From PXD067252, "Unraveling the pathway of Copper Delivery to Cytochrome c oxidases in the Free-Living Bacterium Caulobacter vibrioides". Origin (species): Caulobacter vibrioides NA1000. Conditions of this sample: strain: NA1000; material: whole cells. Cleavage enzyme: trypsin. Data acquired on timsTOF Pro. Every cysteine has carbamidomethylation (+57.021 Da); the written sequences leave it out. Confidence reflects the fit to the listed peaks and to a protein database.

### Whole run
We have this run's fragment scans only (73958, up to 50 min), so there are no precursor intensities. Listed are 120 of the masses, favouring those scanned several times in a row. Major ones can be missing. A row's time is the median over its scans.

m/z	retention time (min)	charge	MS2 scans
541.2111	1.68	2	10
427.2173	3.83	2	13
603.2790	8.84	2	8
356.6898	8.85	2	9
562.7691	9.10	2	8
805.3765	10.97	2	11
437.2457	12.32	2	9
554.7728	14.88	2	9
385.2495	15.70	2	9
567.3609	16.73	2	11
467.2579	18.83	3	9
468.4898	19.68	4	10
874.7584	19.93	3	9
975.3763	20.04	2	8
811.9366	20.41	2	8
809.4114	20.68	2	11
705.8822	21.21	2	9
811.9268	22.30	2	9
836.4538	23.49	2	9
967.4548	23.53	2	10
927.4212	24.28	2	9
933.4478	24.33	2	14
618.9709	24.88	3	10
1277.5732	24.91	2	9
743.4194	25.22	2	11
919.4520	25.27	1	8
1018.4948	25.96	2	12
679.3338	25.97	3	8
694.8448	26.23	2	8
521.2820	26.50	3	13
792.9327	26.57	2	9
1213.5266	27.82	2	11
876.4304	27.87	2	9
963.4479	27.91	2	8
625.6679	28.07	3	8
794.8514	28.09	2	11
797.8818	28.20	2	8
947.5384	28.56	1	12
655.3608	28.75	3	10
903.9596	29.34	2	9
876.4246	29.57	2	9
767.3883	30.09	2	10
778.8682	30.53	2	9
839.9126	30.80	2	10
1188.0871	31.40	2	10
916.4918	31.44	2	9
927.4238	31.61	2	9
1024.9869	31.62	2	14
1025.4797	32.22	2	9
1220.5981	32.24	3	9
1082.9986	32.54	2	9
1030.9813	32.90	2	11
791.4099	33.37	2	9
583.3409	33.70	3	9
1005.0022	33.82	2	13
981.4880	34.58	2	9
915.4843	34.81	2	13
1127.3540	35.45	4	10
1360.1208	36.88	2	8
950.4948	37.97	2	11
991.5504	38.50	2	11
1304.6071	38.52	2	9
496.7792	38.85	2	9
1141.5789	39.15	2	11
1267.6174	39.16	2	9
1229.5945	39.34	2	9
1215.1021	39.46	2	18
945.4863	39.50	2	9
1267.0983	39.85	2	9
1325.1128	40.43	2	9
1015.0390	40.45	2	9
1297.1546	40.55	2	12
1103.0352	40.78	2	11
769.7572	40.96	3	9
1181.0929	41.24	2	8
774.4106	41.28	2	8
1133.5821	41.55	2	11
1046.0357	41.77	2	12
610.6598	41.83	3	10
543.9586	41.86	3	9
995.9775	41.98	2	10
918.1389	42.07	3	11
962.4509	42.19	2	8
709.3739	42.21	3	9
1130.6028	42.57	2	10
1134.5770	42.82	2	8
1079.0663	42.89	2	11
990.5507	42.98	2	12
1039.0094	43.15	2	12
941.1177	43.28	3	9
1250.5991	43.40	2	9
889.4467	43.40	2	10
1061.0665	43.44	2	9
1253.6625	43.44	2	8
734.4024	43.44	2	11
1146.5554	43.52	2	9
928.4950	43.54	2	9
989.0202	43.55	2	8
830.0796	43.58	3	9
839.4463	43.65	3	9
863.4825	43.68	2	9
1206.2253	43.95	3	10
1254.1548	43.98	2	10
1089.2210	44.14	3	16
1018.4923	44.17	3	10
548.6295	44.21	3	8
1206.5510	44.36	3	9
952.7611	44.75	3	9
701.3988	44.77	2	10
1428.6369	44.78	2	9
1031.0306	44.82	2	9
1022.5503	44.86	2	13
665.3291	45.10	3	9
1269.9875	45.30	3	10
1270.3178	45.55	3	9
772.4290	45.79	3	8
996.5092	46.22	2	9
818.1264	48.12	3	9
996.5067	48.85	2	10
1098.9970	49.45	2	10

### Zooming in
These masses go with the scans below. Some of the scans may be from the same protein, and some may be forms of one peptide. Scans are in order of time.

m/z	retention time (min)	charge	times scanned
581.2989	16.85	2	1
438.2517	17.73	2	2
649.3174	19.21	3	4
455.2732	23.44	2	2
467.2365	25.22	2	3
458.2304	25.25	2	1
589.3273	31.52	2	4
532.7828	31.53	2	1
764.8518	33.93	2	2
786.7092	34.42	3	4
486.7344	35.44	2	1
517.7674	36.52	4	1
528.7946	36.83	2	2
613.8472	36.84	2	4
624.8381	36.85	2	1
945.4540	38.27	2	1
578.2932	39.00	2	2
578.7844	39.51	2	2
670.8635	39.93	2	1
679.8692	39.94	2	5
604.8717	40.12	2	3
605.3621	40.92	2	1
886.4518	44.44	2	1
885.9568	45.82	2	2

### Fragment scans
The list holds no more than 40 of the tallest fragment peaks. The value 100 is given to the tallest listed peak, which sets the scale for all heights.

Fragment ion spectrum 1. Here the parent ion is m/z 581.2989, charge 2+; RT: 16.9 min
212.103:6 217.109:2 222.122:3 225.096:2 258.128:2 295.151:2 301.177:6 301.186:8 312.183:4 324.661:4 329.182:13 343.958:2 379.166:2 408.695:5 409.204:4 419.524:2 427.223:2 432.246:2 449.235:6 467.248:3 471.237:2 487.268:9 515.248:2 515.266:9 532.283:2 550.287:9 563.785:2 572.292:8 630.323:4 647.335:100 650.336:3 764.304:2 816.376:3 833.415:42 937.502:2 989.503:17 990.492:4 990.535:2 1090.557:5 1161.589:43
Ion assignments: 312.183: y2 | 449.235: y3 | 550.287: y4 | 647.335: y5 | 833.415: y6 | 989.503: y8 | 1090.557: y9 | 329.182: b4 | 515.266: b5 | 295.151: y2-NH3 | 532.283: y4-H2O | 630.323: y5-NH3 | 816.376: y6-NH3 | 408.695: y6-NH3^2+ | 212.103: b3-H2O | 301.186: a4 | 487.268: a5 | 572.292: precursor-H2O^2+ | 1161.589: precursor
What it could be:
1) ATGVWPTHHR, firm, 99%
Protein: Succinate--CoA ligase [ADP-forming] subunit beta (sucC, B8GYZ1)

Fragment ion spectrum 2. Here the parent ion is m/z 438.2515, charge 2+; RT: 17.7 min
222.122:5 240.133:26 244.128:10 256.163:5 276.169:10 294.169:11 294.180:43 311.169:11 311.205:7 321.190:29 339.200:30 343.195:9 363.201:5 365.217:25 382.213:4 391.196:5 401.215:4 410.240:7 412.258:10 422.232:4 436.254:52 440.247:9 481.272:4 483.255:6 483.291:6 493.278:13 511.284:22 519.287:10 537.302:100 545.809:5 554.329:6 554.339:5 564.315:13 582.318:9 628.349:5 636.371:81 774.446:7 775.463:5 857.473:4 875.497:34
Ion assignments: 294.180: y2 | 365.217: y3 | 436.254: y4 | 537.302: y5 | 636.371: y6 | 240.133: b2 | 339.200: b3 | 440.247: b4 | 511.284: b5 | 582.318: b6 | 276.169: y2-H2O | 519.287: y5-H2O | 222.122: b2-H2O | 321.190: b3-H2O | 422.232: b4-H2O | 493.278: b5-H2O | 564.315: b6-H2O | 311.205: a3 | 483.291: a5 | 554.329: a6 | 875.497: precursor | 244.128: internal TAA | 343.195: internal VTAA | 391.196: internal TAAF
What it could be:
1) [Glu->pyro-Glu]-EKVTAAFK, fair, 75%
Protein: Succinate--CoA ligase [ADP-forming] subunit beta (sucC, B8GYZ1), if the peptide is right

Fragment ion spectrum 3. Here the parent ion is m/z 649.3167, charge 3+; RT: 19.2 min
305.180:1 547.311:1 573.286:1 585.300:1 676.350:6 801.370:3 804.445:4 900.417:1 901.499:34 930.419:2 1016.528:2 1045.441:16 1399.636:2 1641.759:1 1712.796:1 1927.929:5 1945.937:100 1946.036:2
Ion assignments: 305.180: y3 | 547.311: y5 | 676.350: y6 | 804.445: y7 | 901.499: y8 | 1016.528: y9 | 573.286: y10^2+ | 585.300: b5 | 801.370: b7 | 930.419: b8 | 1045.441: b9 | 1399.636: b12 | 1641.759: b14 | 1712.796: b15 | 900.417: b16^2+ | 1945.937: precursor
What it could be:
1) ALRDESEEDPKEIEASK, firm, 99%
Protein: Succinate--CoA ligase [ADP-forming] subunit beta (sucC, B8GYZ1)

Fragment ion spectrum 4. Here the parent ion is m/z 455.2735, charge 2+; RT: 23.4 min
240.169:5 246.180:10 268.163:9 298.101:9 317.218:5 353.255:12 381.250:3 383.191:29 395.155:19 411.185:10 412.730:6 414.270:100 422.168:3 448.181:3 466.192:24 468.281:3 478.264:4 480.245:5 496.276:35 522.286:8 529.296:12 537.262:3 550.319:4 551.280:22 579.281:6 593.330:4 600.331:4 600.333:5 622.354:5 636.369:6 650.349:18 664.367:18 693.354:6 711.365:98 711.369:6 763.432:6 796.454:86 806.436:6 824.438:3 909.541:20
Ion assignments: 246.180: y2 | 317.218: y3 | 414.270: y4 | 529.296: y5 | 600.333: y6 | 796.454: y8 | 381.250: b4 | 496.276: b5 | 593.330: b6 | 664.367: b7 | 763.432: b8 | 478.264: b5-H2O | 353.255: a4 | 468.281: a5 | 636.369: a7 | 909.541: precursor | 268.163: internal IT[Dehydrated]A | 383.191: internal IT[Dehydrated]AD
What it could be:
1) IIT[Dehydrated]ADPAVK, good, 90%
Protein: Succinate--CoA ligase [ADP-forming] subunit beta (sucC, B8GYZ1)

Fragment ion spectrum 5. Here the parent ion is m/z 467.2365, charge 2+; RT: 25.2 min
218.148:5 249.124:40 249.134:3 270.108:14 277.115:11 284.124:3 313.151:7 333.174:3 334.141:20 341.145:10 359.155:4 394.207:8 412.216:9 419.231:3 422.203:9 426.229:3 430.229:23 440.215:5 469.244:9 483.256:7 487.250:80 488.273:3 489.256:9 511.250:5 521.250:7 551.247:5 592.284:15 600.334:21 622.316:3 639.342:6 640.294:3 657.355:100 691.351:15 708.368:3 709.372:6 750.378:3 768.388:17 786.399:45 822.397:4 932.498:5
Ion assignments: 218.148: y2 | 333.174: y3 | 430.229: y4 | 487.250: y5 | 600.334: y6 | 657.355: y7 | 786.399: y8 | 277.115: b2 | 334.141: b3 | 412.216: y4-H2O | 469.244: y5-H2O | 639.342: y7-H2O | 768.388: y8-H2O | 249.124: a2 | 270.108: internal GPD | 284.124: internal PDA | 341.145: internal GPDA
What it could be:
1) FEGLGPDAK, firm, 99%
Protein: Succinate--CoA ligase [ADP-forming] subunit beta (sucC, B8GYZ1)

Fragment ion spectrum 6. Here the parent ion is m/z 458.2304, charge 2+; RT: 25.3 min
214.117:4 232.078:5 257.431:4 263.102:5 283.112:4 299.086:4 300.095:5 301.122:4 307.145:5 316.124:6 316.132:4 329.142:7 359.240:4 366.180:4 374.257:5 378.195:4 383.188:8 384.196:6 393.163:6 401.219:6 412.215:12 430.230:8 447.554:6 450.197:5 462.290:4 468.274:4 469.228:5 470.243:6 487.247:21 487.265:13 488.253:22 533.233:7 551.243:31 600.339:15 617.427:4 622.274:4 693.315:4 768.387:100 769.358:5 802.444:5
Against scan 5, the neutral mass is about 18.01 Da lighter. Recurring here: that scan's y4, y5 and y6. Shifted by that mass: scan 5's b3 to 316.132, y8 to 768.387.
Ion assignments: 430.230: y4 | 487.247: y5 | 600.339: y6 | 768.387: y8 | 316.132: b3 | 769.358: b8 | 412.215: y4-H2O
What it could be:
1) FE[Dehydrated]GLGPDAK, good, 85%
Protein: Succinate--CoA ligase [ADP-forming] subunit beta (sucC, B8GYZ1)

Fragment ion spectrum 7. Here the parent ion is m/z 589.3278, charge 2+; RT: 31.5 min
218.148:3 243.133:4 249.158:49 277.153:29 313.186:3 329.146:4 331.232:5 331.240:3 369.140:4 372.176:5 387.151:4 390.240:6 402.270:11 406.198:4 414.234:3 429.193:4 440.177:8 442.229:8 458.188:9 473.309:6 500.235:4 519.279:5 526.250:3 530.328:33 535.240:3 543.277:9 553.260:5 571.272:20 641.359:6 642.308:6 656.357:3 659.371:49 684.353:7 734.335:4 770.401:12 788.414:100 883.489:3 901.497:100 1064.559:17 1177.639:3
Ion assignments: 218.148: y2 | 331.232: y3 | 402.270: y4 | 473.309: y5 | 530.328: y6 | 659.371: y7 | 788.414: y8 | 901.497: y9 | 1064.559: y10 | 277.153: b2 | 390.240: b3 | 519.279: b4 | 641.359: y7-H2O | 770.401: y8-H2O | 883.489: y9-H2O | 249.158: a2 | 1177.639: precursor | 243.133: internal IE | 313.186: internal GAAI | 329.146: internal EGAA | 372.176: internal IEE | 387.151: internal EEGA | 406.198: internal YIE | 535.240: internal YIEE
What it could be:
1) LYIEEGAAIAK, firm, 99%
Protein: Succinate--CoA ligase [ADP-forming] subunit beta (sucC, B8GYZ1)

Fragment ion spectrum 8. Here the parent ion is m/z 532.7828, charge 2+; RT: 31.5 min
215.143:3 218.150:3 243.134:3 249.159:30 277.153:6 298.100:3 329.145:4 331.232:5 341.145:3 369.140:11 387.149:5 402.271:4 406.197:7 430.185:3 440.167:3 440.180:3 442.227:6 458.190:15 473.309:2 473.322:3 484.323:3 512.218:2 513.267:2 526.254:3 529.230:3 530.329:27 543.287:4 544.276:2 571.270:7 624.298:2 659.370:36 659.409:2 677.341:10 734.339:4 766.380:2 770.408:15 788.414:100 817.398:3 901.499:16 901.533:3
Against scan 7, this peptide measures about 113.09 Da lighter. The peaks in common include scan 7's y2, y3, y4, y5, y6, y7, y8 and y9. Moved by the same mass: that scan's b3 to 277.153 (b2 here), b4 to 406.197 (b3 here).
Ion assignments: 218.150: y2 | 331.232: y3 | 402.271: y4 | 473.309: y5 | 530.329: y6 | 659.370: y7 | 788.414: y8 | 901.499: y9 | 277.153: b2 | 406.197: b3 | 734.339: b7 | 770.408: y8-H2O | 249.159: a2 | 243.134: internal IE | 329.145: internal EGAA | 387.149: internal EEGA
What it could be:
1) YIEEGAAIAK, firm, 99%
Protein: Succinate--CoA ligase [ADP-forming] subunit beta (sucC, B8GYZ1)

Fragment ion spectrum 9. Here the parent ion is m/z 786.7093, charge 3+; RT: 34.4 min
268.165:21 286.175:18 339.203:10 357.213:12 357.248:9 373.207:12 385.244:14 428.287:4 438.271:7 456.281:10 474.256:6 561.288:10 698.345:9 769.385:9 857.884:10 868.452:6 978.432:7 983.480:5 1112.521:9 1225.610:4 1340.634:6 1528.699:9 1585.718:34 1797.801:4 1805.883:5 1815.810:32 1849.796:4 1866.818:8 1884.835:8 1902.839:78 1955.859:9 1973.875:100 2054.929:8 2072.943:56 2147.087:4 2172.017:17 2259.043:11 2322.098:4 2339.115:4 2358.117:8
Ion assignments: 373.207: y3 | 474.256: y4 | 561.288: y5 | 698.345: y6 | 769.385: y7 | 868.452: y8 | 983.480: y9 | 1112.521: y10 | 1225.610: y11 | 1340.634: y12 | 1528.699: y14 | 1585.718: y15 | 857.884: y16^2+ | 1815.810: y17 | 1902.839: y18 | 1973.875: y19 | 2072.943: y20 | 2172.017: y21 | 2259.043: y22 | 286.175: b3 | 385.244: b4 | 456.281: b5 | 1955.859: y19-H2O | 978.432: y19-H2O^2+ | 2054.929: y20-H2O | 268.165: b3-H2O | 438.271: b5-H2O | 357.248: a4 | 428.287: a5 | 2358.117: precursor | 357.213: internal SVVA
What it could be:
1) VSVVASTEGGMDIEDVAHSTPEK, firm, 99%
Protein: Succinate--CoA ligase [ADP-forming] subunit beta (sucC, B8GYZ1)

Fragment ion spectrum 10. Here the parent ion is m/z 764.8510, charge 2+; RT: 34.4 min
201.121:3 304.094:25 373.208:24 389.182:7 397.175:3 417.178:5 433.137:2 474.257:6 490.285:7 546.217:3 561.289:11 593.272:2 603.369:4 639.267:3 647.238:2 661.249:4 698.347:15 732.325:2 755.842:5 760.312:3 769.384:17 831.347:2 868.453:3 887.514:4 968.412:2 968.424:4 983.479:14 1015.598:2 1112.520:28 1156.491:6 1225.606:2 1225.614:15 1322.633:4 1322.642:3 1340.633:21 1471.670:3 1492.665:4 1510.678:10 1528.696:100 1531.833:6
Compared with scan 9, this peptide measures about 829.42 Da lighter. The peaks in common include scan 9's y5, y6, y7, y8, y9, y10, y11 and y12.
Ion assignments: 373.208: y3 | 474.257: y4 | 561.289: y5 | 698.347: y6 | 769.384: y7 | 868.453: y8 | 983.479: y9 | 1112.520: y10 | 1225.606: y11 | 1340.633: y12 | 1471.670: y13 | 304.094: b3 | 417.178: b4 | 546.217: b5 | 661.249: b6 | 760.312: b7 | 831.347: b8 | 968.412: b9 | 1156.491: b11 | 1322.633: y12-H2O | 389.182: a4 | 732.325: a7 | 755.842: precursor-H2O^2+ | 1528.696: precursor
What it could be:
1) GMDIEDVAHSTPEK, firm, 99%
Protein: Succinate--CoA ligase [ADP-forming] subunit beta (sucC, B8GYZ1)

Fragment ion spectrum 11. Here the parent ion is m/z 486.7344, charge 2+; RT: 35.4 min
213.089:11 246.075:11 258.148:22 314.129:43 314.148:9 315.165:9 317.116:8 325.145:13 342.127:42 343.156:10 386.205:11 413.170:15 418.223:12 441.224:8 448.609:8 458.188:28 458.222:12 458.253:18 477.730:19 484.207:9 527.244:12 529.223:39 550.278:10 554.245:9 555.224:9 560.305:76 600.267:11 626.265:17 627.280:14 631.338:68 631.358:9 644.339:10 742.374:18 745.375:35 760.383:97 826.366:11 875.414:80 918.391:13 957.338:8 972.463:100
Ion assignments: 418.223: y4 | 560.305: y6 | 631.338: y7 | 760.383: y8 | 875.414: y9 | 213.089: b2 | 342.127: b3 | 413.170: b4 | 484.207: b5 | 826.366: b9 | 258.148: y2-H2O | 742.374: y8-H2O | 314.129: a3 | 477.730: precursor-H2O^2+ | 972.463: precursor
What it could be:
1) PDEAAAAAEK, firm, 99%
Protein: Succinate--CoA ligase [ADP-forming] subunit beta (sucC, B8GYZ1)

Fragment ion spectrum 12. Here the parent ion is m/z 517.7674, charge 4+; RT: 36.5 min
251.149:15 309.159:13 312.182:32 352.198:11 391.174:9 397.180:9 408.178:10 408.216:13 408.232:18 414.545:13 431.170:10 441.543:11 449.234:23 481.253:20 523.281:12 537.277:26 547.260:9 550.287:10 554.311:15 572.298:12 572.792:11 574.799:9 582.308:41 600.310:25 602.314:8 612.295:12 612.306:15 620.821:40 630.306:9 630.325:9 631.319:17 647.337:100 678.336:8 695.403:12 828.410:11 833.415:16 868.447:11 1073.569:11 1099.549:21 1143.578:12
Compared with scan 1, this peptide measures about 906.46 Da heavier. The peaks in common include scan 1's y2, y3, y4, y5 and y6.
Ion assignments: 312.182: y2 | 449.234: y3 | 550.287: y4 | 647.337: y5 | 833.415: y6 | 1143.578: y10 | 572.298: y10^2+ | 620.821: y11^2+ | 678.336: y12^2+ | 251.149: b2 | 352.198: b3 | 600.310: b5 | 828.410: b7 | 630.306: y5-NH3 | 612.306: y11-NH3^2+ | 481.253: b4-H2O | 582.308: b5-H2O
What it could be:
1) IHTFTIDPAT[Dehydrated]GVWPTHHR, good, 85%
Protein: Succinate--CoA ligase [ADP-forming] subunit beta (sucC, B8GYZ1)

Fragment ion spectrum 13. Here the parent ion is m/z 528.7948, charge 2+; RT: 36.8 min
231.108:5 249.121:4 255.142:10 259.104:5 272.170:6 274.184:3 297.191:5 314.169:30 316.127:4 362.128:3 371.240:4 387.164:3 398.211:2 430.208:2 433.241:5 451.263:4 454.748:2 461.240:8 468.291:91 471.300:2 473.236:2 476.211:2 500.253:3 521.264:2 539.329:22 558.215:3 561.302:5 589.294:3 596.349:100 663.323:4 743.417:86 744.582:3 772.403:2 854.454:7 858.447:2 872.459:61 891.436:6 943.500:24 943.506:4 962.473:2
Ion assignments: 272.170: y2 | 371.240: y3 | 468.291: y4 | 539.329: y5 | 596.349: y6 | 743.417: y7 | 872.459: y8 | 943.500: y9 | 314.169: b3 | 461.240: b4 | 589.294: b6 | 255.142: y2-NH3 | 451.263: y4-NH3 | 854.454: y8-H2O | 500.253: b5-H2O | 433.241: a4 | 561.302: a6
What it could be:
1) LAEFGAPVPR, firm, 99%
Protein: Succinate--CoA ligase [ADP-forming] subunit beta (sucC, B8GYZ1)

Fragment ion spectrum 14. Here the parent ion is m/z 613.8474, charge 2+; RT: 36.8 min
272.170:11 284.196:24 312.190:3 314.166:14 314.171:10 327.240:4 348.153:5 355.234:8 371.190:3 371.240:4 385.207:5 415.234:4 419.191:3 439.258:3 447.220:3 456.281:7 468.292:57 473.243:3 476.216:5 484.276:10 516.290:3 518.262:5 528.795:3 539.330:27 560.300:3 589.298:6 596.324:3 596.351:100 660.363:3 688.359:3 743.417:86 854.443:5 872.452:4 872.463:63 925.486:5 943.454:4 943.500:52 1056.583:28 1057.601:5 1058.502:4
Against scan 13, this peptide measures about 170.11 Da heavier. Shared peaks include scan 13's y2, y3, y4, y5, y6, y7, y8 and y9. Shifted by that mass: that scan's b3 to 484.276 (b5 here).
Ion assignments: 272.170: y2 | 371.240: y3 | 468.292: y4 | 539.330: y5 | 596.351: y6 | 743.417: y7 | 872.463: y8 | 943.500: y9 | 1056.583: y10 | 528.795: y10^2+ | 284.196: b3 | 355.234: b4 | 484.276: b5 | 688.359: b7 | 854.443: y8-H2O | 925.486: y9-H2O | 327.240: a4 | 456.281: a5 | 314.171: internal LAE | 348.153: internal AEF
What it could be:
1) AVLAEFGAPVPR, firm, 99%
Protein: Succinate--CoA ligase [ADP-forming] subunit beta (sucC, B8GYZ1)

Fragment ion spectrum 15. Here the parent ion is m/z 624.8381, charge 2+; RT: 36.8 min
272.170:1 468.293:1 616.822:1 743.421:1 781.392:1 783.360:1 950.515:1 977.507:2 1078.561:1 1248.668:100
Ion assignments: 272.170: y2 | 468.293: y4 | 743.421: y7 | 1078.561: y10 | 781.392: b8 | 977.507: b10 | 1248.668: precursor
What it could be:
1) AVLAEFGAPVPR with a sodium ion in place of a proton (+21.982 Da) (unlocalised), tentative, 40%
Protein: Succinate--CoA ligase [ADP-forming] subunit beta (sucC, B8GYZ1), if the peptide is right

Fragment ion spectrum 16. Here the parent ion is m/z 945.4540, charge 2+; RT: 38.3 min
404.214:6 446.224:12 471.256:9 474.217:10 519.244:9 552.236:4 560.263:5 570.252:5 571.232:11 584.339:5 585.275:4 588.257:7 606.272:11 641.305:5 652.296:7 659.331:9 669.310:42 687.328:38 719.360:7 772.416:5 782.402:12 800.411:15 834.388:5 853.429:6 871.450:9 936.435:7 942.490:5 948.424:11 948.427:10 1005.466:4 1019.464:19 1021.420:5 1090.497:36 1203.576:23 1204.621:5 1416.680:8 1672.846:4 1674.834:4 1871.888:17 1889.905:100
Ion assignments: 404.214: y4 | 519.244: y5 | 606.272: y6 | 719.360: y7 | 834.388: y8 | 948.427: y9 | 1019.464: y10 | 1090.497: y11 | 1203.576: y12 | 1416.680: y14 | 474.217: b5 | 588.257: b6 | 687.328: b7 | 800.411: b8 | 871.450: b9 | 942.490: b10 | 570.252: b6-H2O | 571.232: b6-NH3 | 669.310: b7-H2O | 782.402: b8-H2O | 853.429: b9-H2O | 446.224: a5 | 560.263: a6 | 659.331: a7 | 772.416: a8 | 1889.905: precursor
What it could be:
1) SESGLNVIAANDLSDGAEK, firm, 99%
Protein: Succinate--CoA ligase [ADP-forming] subunit beta (sucC, B8GYZ1)

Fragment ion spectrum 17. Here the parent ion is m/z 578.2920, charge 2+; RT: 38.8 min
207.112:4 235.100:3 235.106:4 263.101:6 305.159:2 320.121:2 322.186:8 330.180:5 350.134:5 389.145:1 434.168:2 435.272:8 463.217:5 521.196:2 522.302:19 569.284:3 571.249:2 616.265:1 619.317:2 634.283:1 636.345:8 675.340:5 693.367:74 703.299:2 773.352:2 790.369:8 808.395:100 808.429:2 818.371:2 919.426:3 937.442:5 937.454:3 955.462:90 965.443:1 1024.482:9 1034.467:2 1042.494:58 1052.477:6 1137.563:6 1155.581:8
Ion assignments: 322.186: y2 | 435.272: y3 | 522.302: y4 | 636.345: y5 | 693.367: y6 | 808.395: y7 | 955.462: y8 | 1042.494: y9 | 463.217: b4 | 634.283: b6 | 305.159: y2-NH3 | 619.317: y5-NH3 | 937.454: y8-H2O | 1024.482: y9-H2O | 330.180: b3-H2O | 616.265: b6-H2O | 703.299: b7-H2O | 569.284: precursor-H2O^2+ | 1155.581: precursor | 207.112: internal SF-CO | 235.106: internal SF | 263.101: internal FD | 320.121: internal FDG | 350.134: internal SFD | 434.168: internal FDGN
What it could be:
1) LSFDGNSLFR, firm, 99%
Protein: Succinate--CoA ligase [ADP-forming] subunit beta (sucC, B8GYZ1)

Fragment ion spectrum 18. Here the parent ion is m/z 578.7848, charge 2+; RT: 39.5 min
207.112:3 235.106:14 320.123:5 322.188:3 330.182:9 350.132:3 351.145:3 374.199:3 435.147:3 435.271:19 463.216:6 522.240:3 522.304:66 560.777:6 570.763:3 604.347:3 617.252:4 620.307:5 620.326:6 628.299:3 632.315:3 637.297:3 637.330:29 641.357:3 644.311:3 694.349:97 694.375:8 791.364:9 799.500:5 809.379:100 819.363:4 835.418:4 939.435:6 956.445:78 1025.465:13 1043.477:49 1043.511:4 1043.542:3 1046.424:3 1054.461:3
Against scan 17, this peptide measures about 0.99 Da heavier. The peaks in common include scan 17's b4, y2, y3 and y4. Moved by the same mass: that scan's y5 to 637.330, y6 to 694.349, y7 to 809.379, y8 to 956.445, y9 to 1043.477.
Ion assignments: 322.188: y2 | 435.271: y3 | 522.304: y4 | 637.330: y5 | 694.349: y6 | 809.379: y7 | 956.445: y8 | 1043.477: y9 | 522.240: y9^2+ | 463.216: b4 | 620.307: y5-NH3 | 791.364: y7-H2O | 1025.465: y9-H2O | 330.182: b3-H2O | 617.252: b6-H2O | 207.112: internal SF-CO | 235.106: internal SF | 320.123: internal FDG | 350.132: internal SFD
What it could be:
1) LSFDGN[Deamidated]SLFR, firm, 99%
Protein: Succinate--CoA ligase [ADP-forming] subunit beta (sucC, B8GYZ1)

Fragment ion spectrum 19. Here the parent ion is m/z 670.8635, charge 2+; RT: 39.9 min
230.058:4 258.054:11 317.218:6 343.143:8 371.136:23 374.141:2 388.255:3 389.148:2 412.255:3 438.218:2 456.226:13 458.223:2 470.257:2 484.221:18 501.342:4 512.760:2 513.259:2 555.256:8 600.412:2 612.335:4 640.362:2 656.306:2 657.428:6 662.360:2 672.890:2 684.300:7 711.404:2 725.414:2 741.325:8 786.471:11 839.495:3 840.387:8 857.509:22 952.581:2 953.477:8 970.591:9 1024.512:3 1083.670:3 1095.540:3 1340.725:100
Ion assignments: 317.218: y3 | 388.255: y4 | 501.342: y5 | 600.412: y6 | 657.428: y7 | 786.471: y8 | 857.509: y9 | 970.591: y10 | 1083.670: y11 | 258.054: b2 | 371.136: b3 | 484.221: b4 | 555.256: b5 | 684.300: b6 | 741.325: b7 | 840.387: b8 | 953.477: b9 | 1024.512: b10 | 1095.540: b11 | 839.495: y9-H2O | 952.581: y10-H2O | 230.058: a2 | 343.143: a3 | 456.226: a4 | 656.306: a6 | 662.360: precursor-NH3^2+ | 1340.725: precursor
What it could be:
1) CD[Dehydrated]IIAEGVIAAVK, good, 90%
Protein: Succinate--CoA ligase [ADP-forming] subunit beta (sucC, B8GYZ1)

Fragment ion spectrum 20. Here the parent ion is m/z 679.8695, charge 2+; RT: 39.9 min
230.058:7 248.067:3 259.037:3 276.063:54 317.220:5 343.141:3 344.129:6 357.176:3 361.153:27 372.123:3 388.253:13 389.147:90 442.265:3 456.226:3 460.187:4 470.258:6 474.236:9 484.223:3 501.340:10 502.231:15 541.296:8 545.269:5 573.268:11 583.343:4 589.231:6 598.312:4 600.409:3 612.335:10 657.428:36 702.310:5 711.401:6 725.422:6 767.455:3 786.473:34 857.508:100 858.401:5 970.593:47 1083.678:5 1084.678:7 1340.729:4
Relative to scan 19, the neutral mass is about 18.01 Da heavier. Recurring here: that scan's y4, y5, y6, y7, y8, y9, y10 and y11. Moved by the same mass: that scan's b2 to 276.063, b3 to 389.147, b4 to 502.231, b5 to 573.268, b6 to 702.310.
Ion assignments: 317.220: y3 | 388.253: y4 | 501.340: y5 | 600.409: y6 | 657.428: y7 | 786.473: y8 | 857.508: y9 | 970.593: y10 | 1083.678: y11 | 276.063: b2 | 389.147: b3 | 502.231: b4 | 573.268: b5 | 702.310: b6 | 858.401: b8 | 484.223: b4-H2O | 248.067: a2 | 361.153: a3 | 474.236: a4 | 357.176: internal AEGV | 1084.678: y11 13C
What it could be:
1) CDIIAEGVIAAVK, firm, 99%
Protein: Succinate--CoA ligase [ADP-forming] subunit beta (sucC, B8GYZ1)

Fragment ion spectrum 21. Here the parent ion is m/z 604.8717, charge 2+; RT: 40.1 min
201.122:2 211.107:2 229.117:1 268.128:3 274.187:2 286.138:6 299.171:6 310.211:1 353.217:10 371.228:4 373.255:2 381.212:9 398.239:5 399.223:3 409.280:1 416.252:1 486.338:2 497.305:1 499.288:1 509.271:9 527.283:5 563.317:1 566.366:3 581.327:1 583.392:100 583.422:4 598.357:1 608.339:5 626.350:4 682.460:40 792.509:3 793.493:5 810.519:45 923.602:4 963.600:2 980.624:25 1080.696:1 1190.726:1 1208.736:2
Ion assignments: 274.187: y2 | 373.255: y3 | 486.338: y4 | 583.392: y5 | 682.460: y6 | 810.519: y7 | 923.602: y8 | 980.624: y9 | 229.117: b2 | 286.138: b3 | 399.223: b4 | 527.283: b5 | 626.350: b6 | 566.366: y5-NH3 | 793.493: y7-NH3 | 963.600: y9-NH3 | 211.107: b2-H2O | 268.128: b3-H2O | 381.212: b4-H2O | 509.271: b5-H2O | 608.339: b6-H2O | 201.122: a2 | 371.228: a4 | 499.288: a5 | 598.357: a6 | 1208.736: precursor | 299.171: internal GLQ | 310.211: internal VPL | 398.239: internal VGLQ | 409.280: internal VPLV
What it could be:
1) EVGLQVPLVVR, firm, 99%
Protein: Succinate--CoA ligase [ADP-forming] subunit beta (sucC, B8GYZ1)

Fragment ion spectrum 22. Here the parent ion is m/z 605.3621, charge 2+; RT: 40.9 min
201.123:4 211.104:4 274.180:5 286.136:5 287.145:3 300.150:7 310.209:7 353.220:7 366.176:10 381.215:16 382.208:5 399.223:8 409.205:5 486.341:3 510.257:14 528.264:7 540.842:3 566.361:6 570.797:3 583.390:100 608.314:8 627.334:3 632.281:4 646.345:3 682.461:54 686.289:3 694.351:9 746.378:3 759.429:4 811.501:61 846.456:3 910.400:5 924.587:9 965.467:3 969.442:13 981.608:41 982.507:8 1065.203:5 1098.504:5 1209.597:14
Compared with scan 21, the neutral mass is about 0.98 Da heavier. Shared peaks include scan 21's b3, b4, y4, y5 and y6. Moved by the same mass: scan 21's b5 to 528.264, b6 to 627.334, y7 to 811.501, y8 to 924.587, y9 to 981.608.
Ion assignments: 486.341: y4 | 583.390: y5 | 682.461: y6 | 811.501: y7 | 924.587: y8 | 981.608: y9 | 540.842: y10^2+ | 286.136: b3 | 399.223: b4 | 528.264: b5 | 627.334: b6 | 566.361: y5-NH3 | 211.104: b2-H2O | 381.215: b4-H2O | 510.257: b5-H2O | 201.123: a2
What it could be:
1) EVGLQ[Deamidated]VPLVVR, firm, 99%
Protein: Succinate--CoA ligase [ADP-forming] subunit beta (sucC, B8GYZ1)

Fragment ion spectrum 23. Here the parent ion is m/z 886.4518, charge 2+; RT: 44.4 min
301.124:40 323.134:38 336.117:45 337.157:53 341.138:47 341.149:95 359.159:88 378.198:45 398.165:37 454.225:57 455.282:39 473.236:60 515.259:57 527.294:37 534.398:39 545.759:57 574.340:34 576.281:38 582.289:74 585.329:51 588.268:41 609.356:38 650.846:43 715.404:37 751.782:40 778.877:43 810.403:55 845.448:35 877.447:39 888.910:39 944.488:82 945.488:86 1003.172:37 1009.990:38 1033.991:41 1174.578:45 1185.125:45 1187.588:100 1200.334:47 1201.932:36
Ion assignments: -
What it could be: unidentified

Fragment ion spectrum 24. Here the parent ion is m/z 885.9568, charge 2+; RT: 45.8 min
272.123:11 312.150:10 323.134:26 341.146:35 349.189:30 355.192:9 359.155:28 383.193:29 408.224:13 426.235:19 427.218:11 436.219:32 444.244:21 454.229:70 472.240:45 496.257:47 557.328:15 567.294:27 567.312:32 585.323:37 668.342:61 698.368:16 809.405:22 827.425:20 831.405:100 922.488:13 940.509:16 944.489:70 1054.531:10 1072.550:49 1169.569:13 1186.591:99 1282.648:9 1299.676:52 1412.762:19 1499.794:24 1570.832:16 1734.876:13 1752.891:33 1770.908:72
Ion assignments: 349.189: y3 | 496.257: y4 | 567.294: y5 | 668.342: y6 | 831.405: y7 | 944.489: y8 | 1072.550: y9 | 1186.591: y10 | 1299.676: y11 | 1412.762: y12 | 1499.794: y13 | 1570.832: y14 | 272.123: b3 | 359.155: b4 | 472.240: b5 | 585.323: b6 | 827.425: b8 | 940.509: b9 | 1054.531: y9-H2O | 1169.569: y10-NH3 | 1282.648: y11-NH3 | 698.368: y12-NH3^2+ | 341.146: b4-H2O | 454.229: b5-H2O | 567.312: b6-H2O | 444.244: a5 | 557.328: a6 | 1770.908: precursor
What it could be:
1) EAASLLNQLYTAFMAK, firm, 99%
Protein: Succinate--CoA ligase [ADP-forming] subunit beta (sucC, B8GYZ1)

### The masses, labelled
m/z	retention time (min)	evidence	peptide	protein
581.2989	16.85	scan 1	ATGVWPTHHR	sucC
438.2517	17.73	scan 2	[Glu->pyro-Glu]-EKVTAAFK (uncertain)	sucC, if the peptide is right
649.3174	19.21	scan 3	ALRDESEEDPKEIEASK	sucC
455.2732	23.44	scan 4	IIT[Dehydrated]ADPAVK	sucC
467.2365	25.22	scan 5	FEGLGPDAK	sucC
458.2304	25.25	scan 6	FE[Dehydrated]GLGPDAK	sucC
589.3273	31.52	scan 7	LYIEEGAAIAK	sucC
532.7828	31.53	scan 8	YIEEGAAIAK	sucC
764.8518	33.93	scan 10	GMDIEDVAHSTPEK	sucC
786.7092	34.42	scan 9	VSVVASTEGGMDIEDVAHSTPEK	sucC
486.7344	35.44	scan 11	PDEAAAAAEK	sucC
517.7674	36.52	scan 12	IHTFTIDPAT[Dehydrated]GVWPTHHR	sucC
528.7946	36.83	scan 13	LAEFGAPVPR	sucC
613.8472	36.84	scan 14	AVLAEFGAPVPR	sucC
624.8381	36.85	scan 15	AVLAEFGAPVPR, carrying a sodium ion in place of a proton (+21.982 Da) at an undetermined site (only a guess)	sucC, if the peptide is right
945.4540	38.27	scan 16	SESGLNVIAANDLSDGAEK	sucC
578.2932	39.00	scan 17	LSFDGNSLFR	sucC
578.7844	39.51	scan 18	LSFDGN[Deamidated]SLFR	sucC
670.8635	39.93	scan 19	CD[Dehydrated]IIAEGVIAAVK	sucC
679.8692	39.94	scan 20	CDIIAEGVIAAVK	sucC
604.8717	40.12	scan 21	EVGLQVPLVVR	sucC
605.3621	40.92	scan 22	EVGLQ[Deamidated]VPLVVR	sucC
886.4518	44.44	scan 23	unassigned	-
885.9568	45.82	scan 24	EAASLLNQLYTAFMAK	sucC

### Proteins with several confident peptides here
- Scans 1, 3, 4, 5, 6, 7, 8, 9, 10, 11, 12, 13, 14, 16, 17, 18, 19, 20, 21, 22 and 24: 17 peptides of Succinate--CoA ligase [ADP-forming] subunit beta (sucC, B8GYZ1). These scans cover residues 10-21, 28-37, 59-67, 106-116, 131-171, 186-201, 226-235, 241-257, 314-322, 335-358 and 372-390 of its 399 residues. Scans 2 and 15 may belong here too.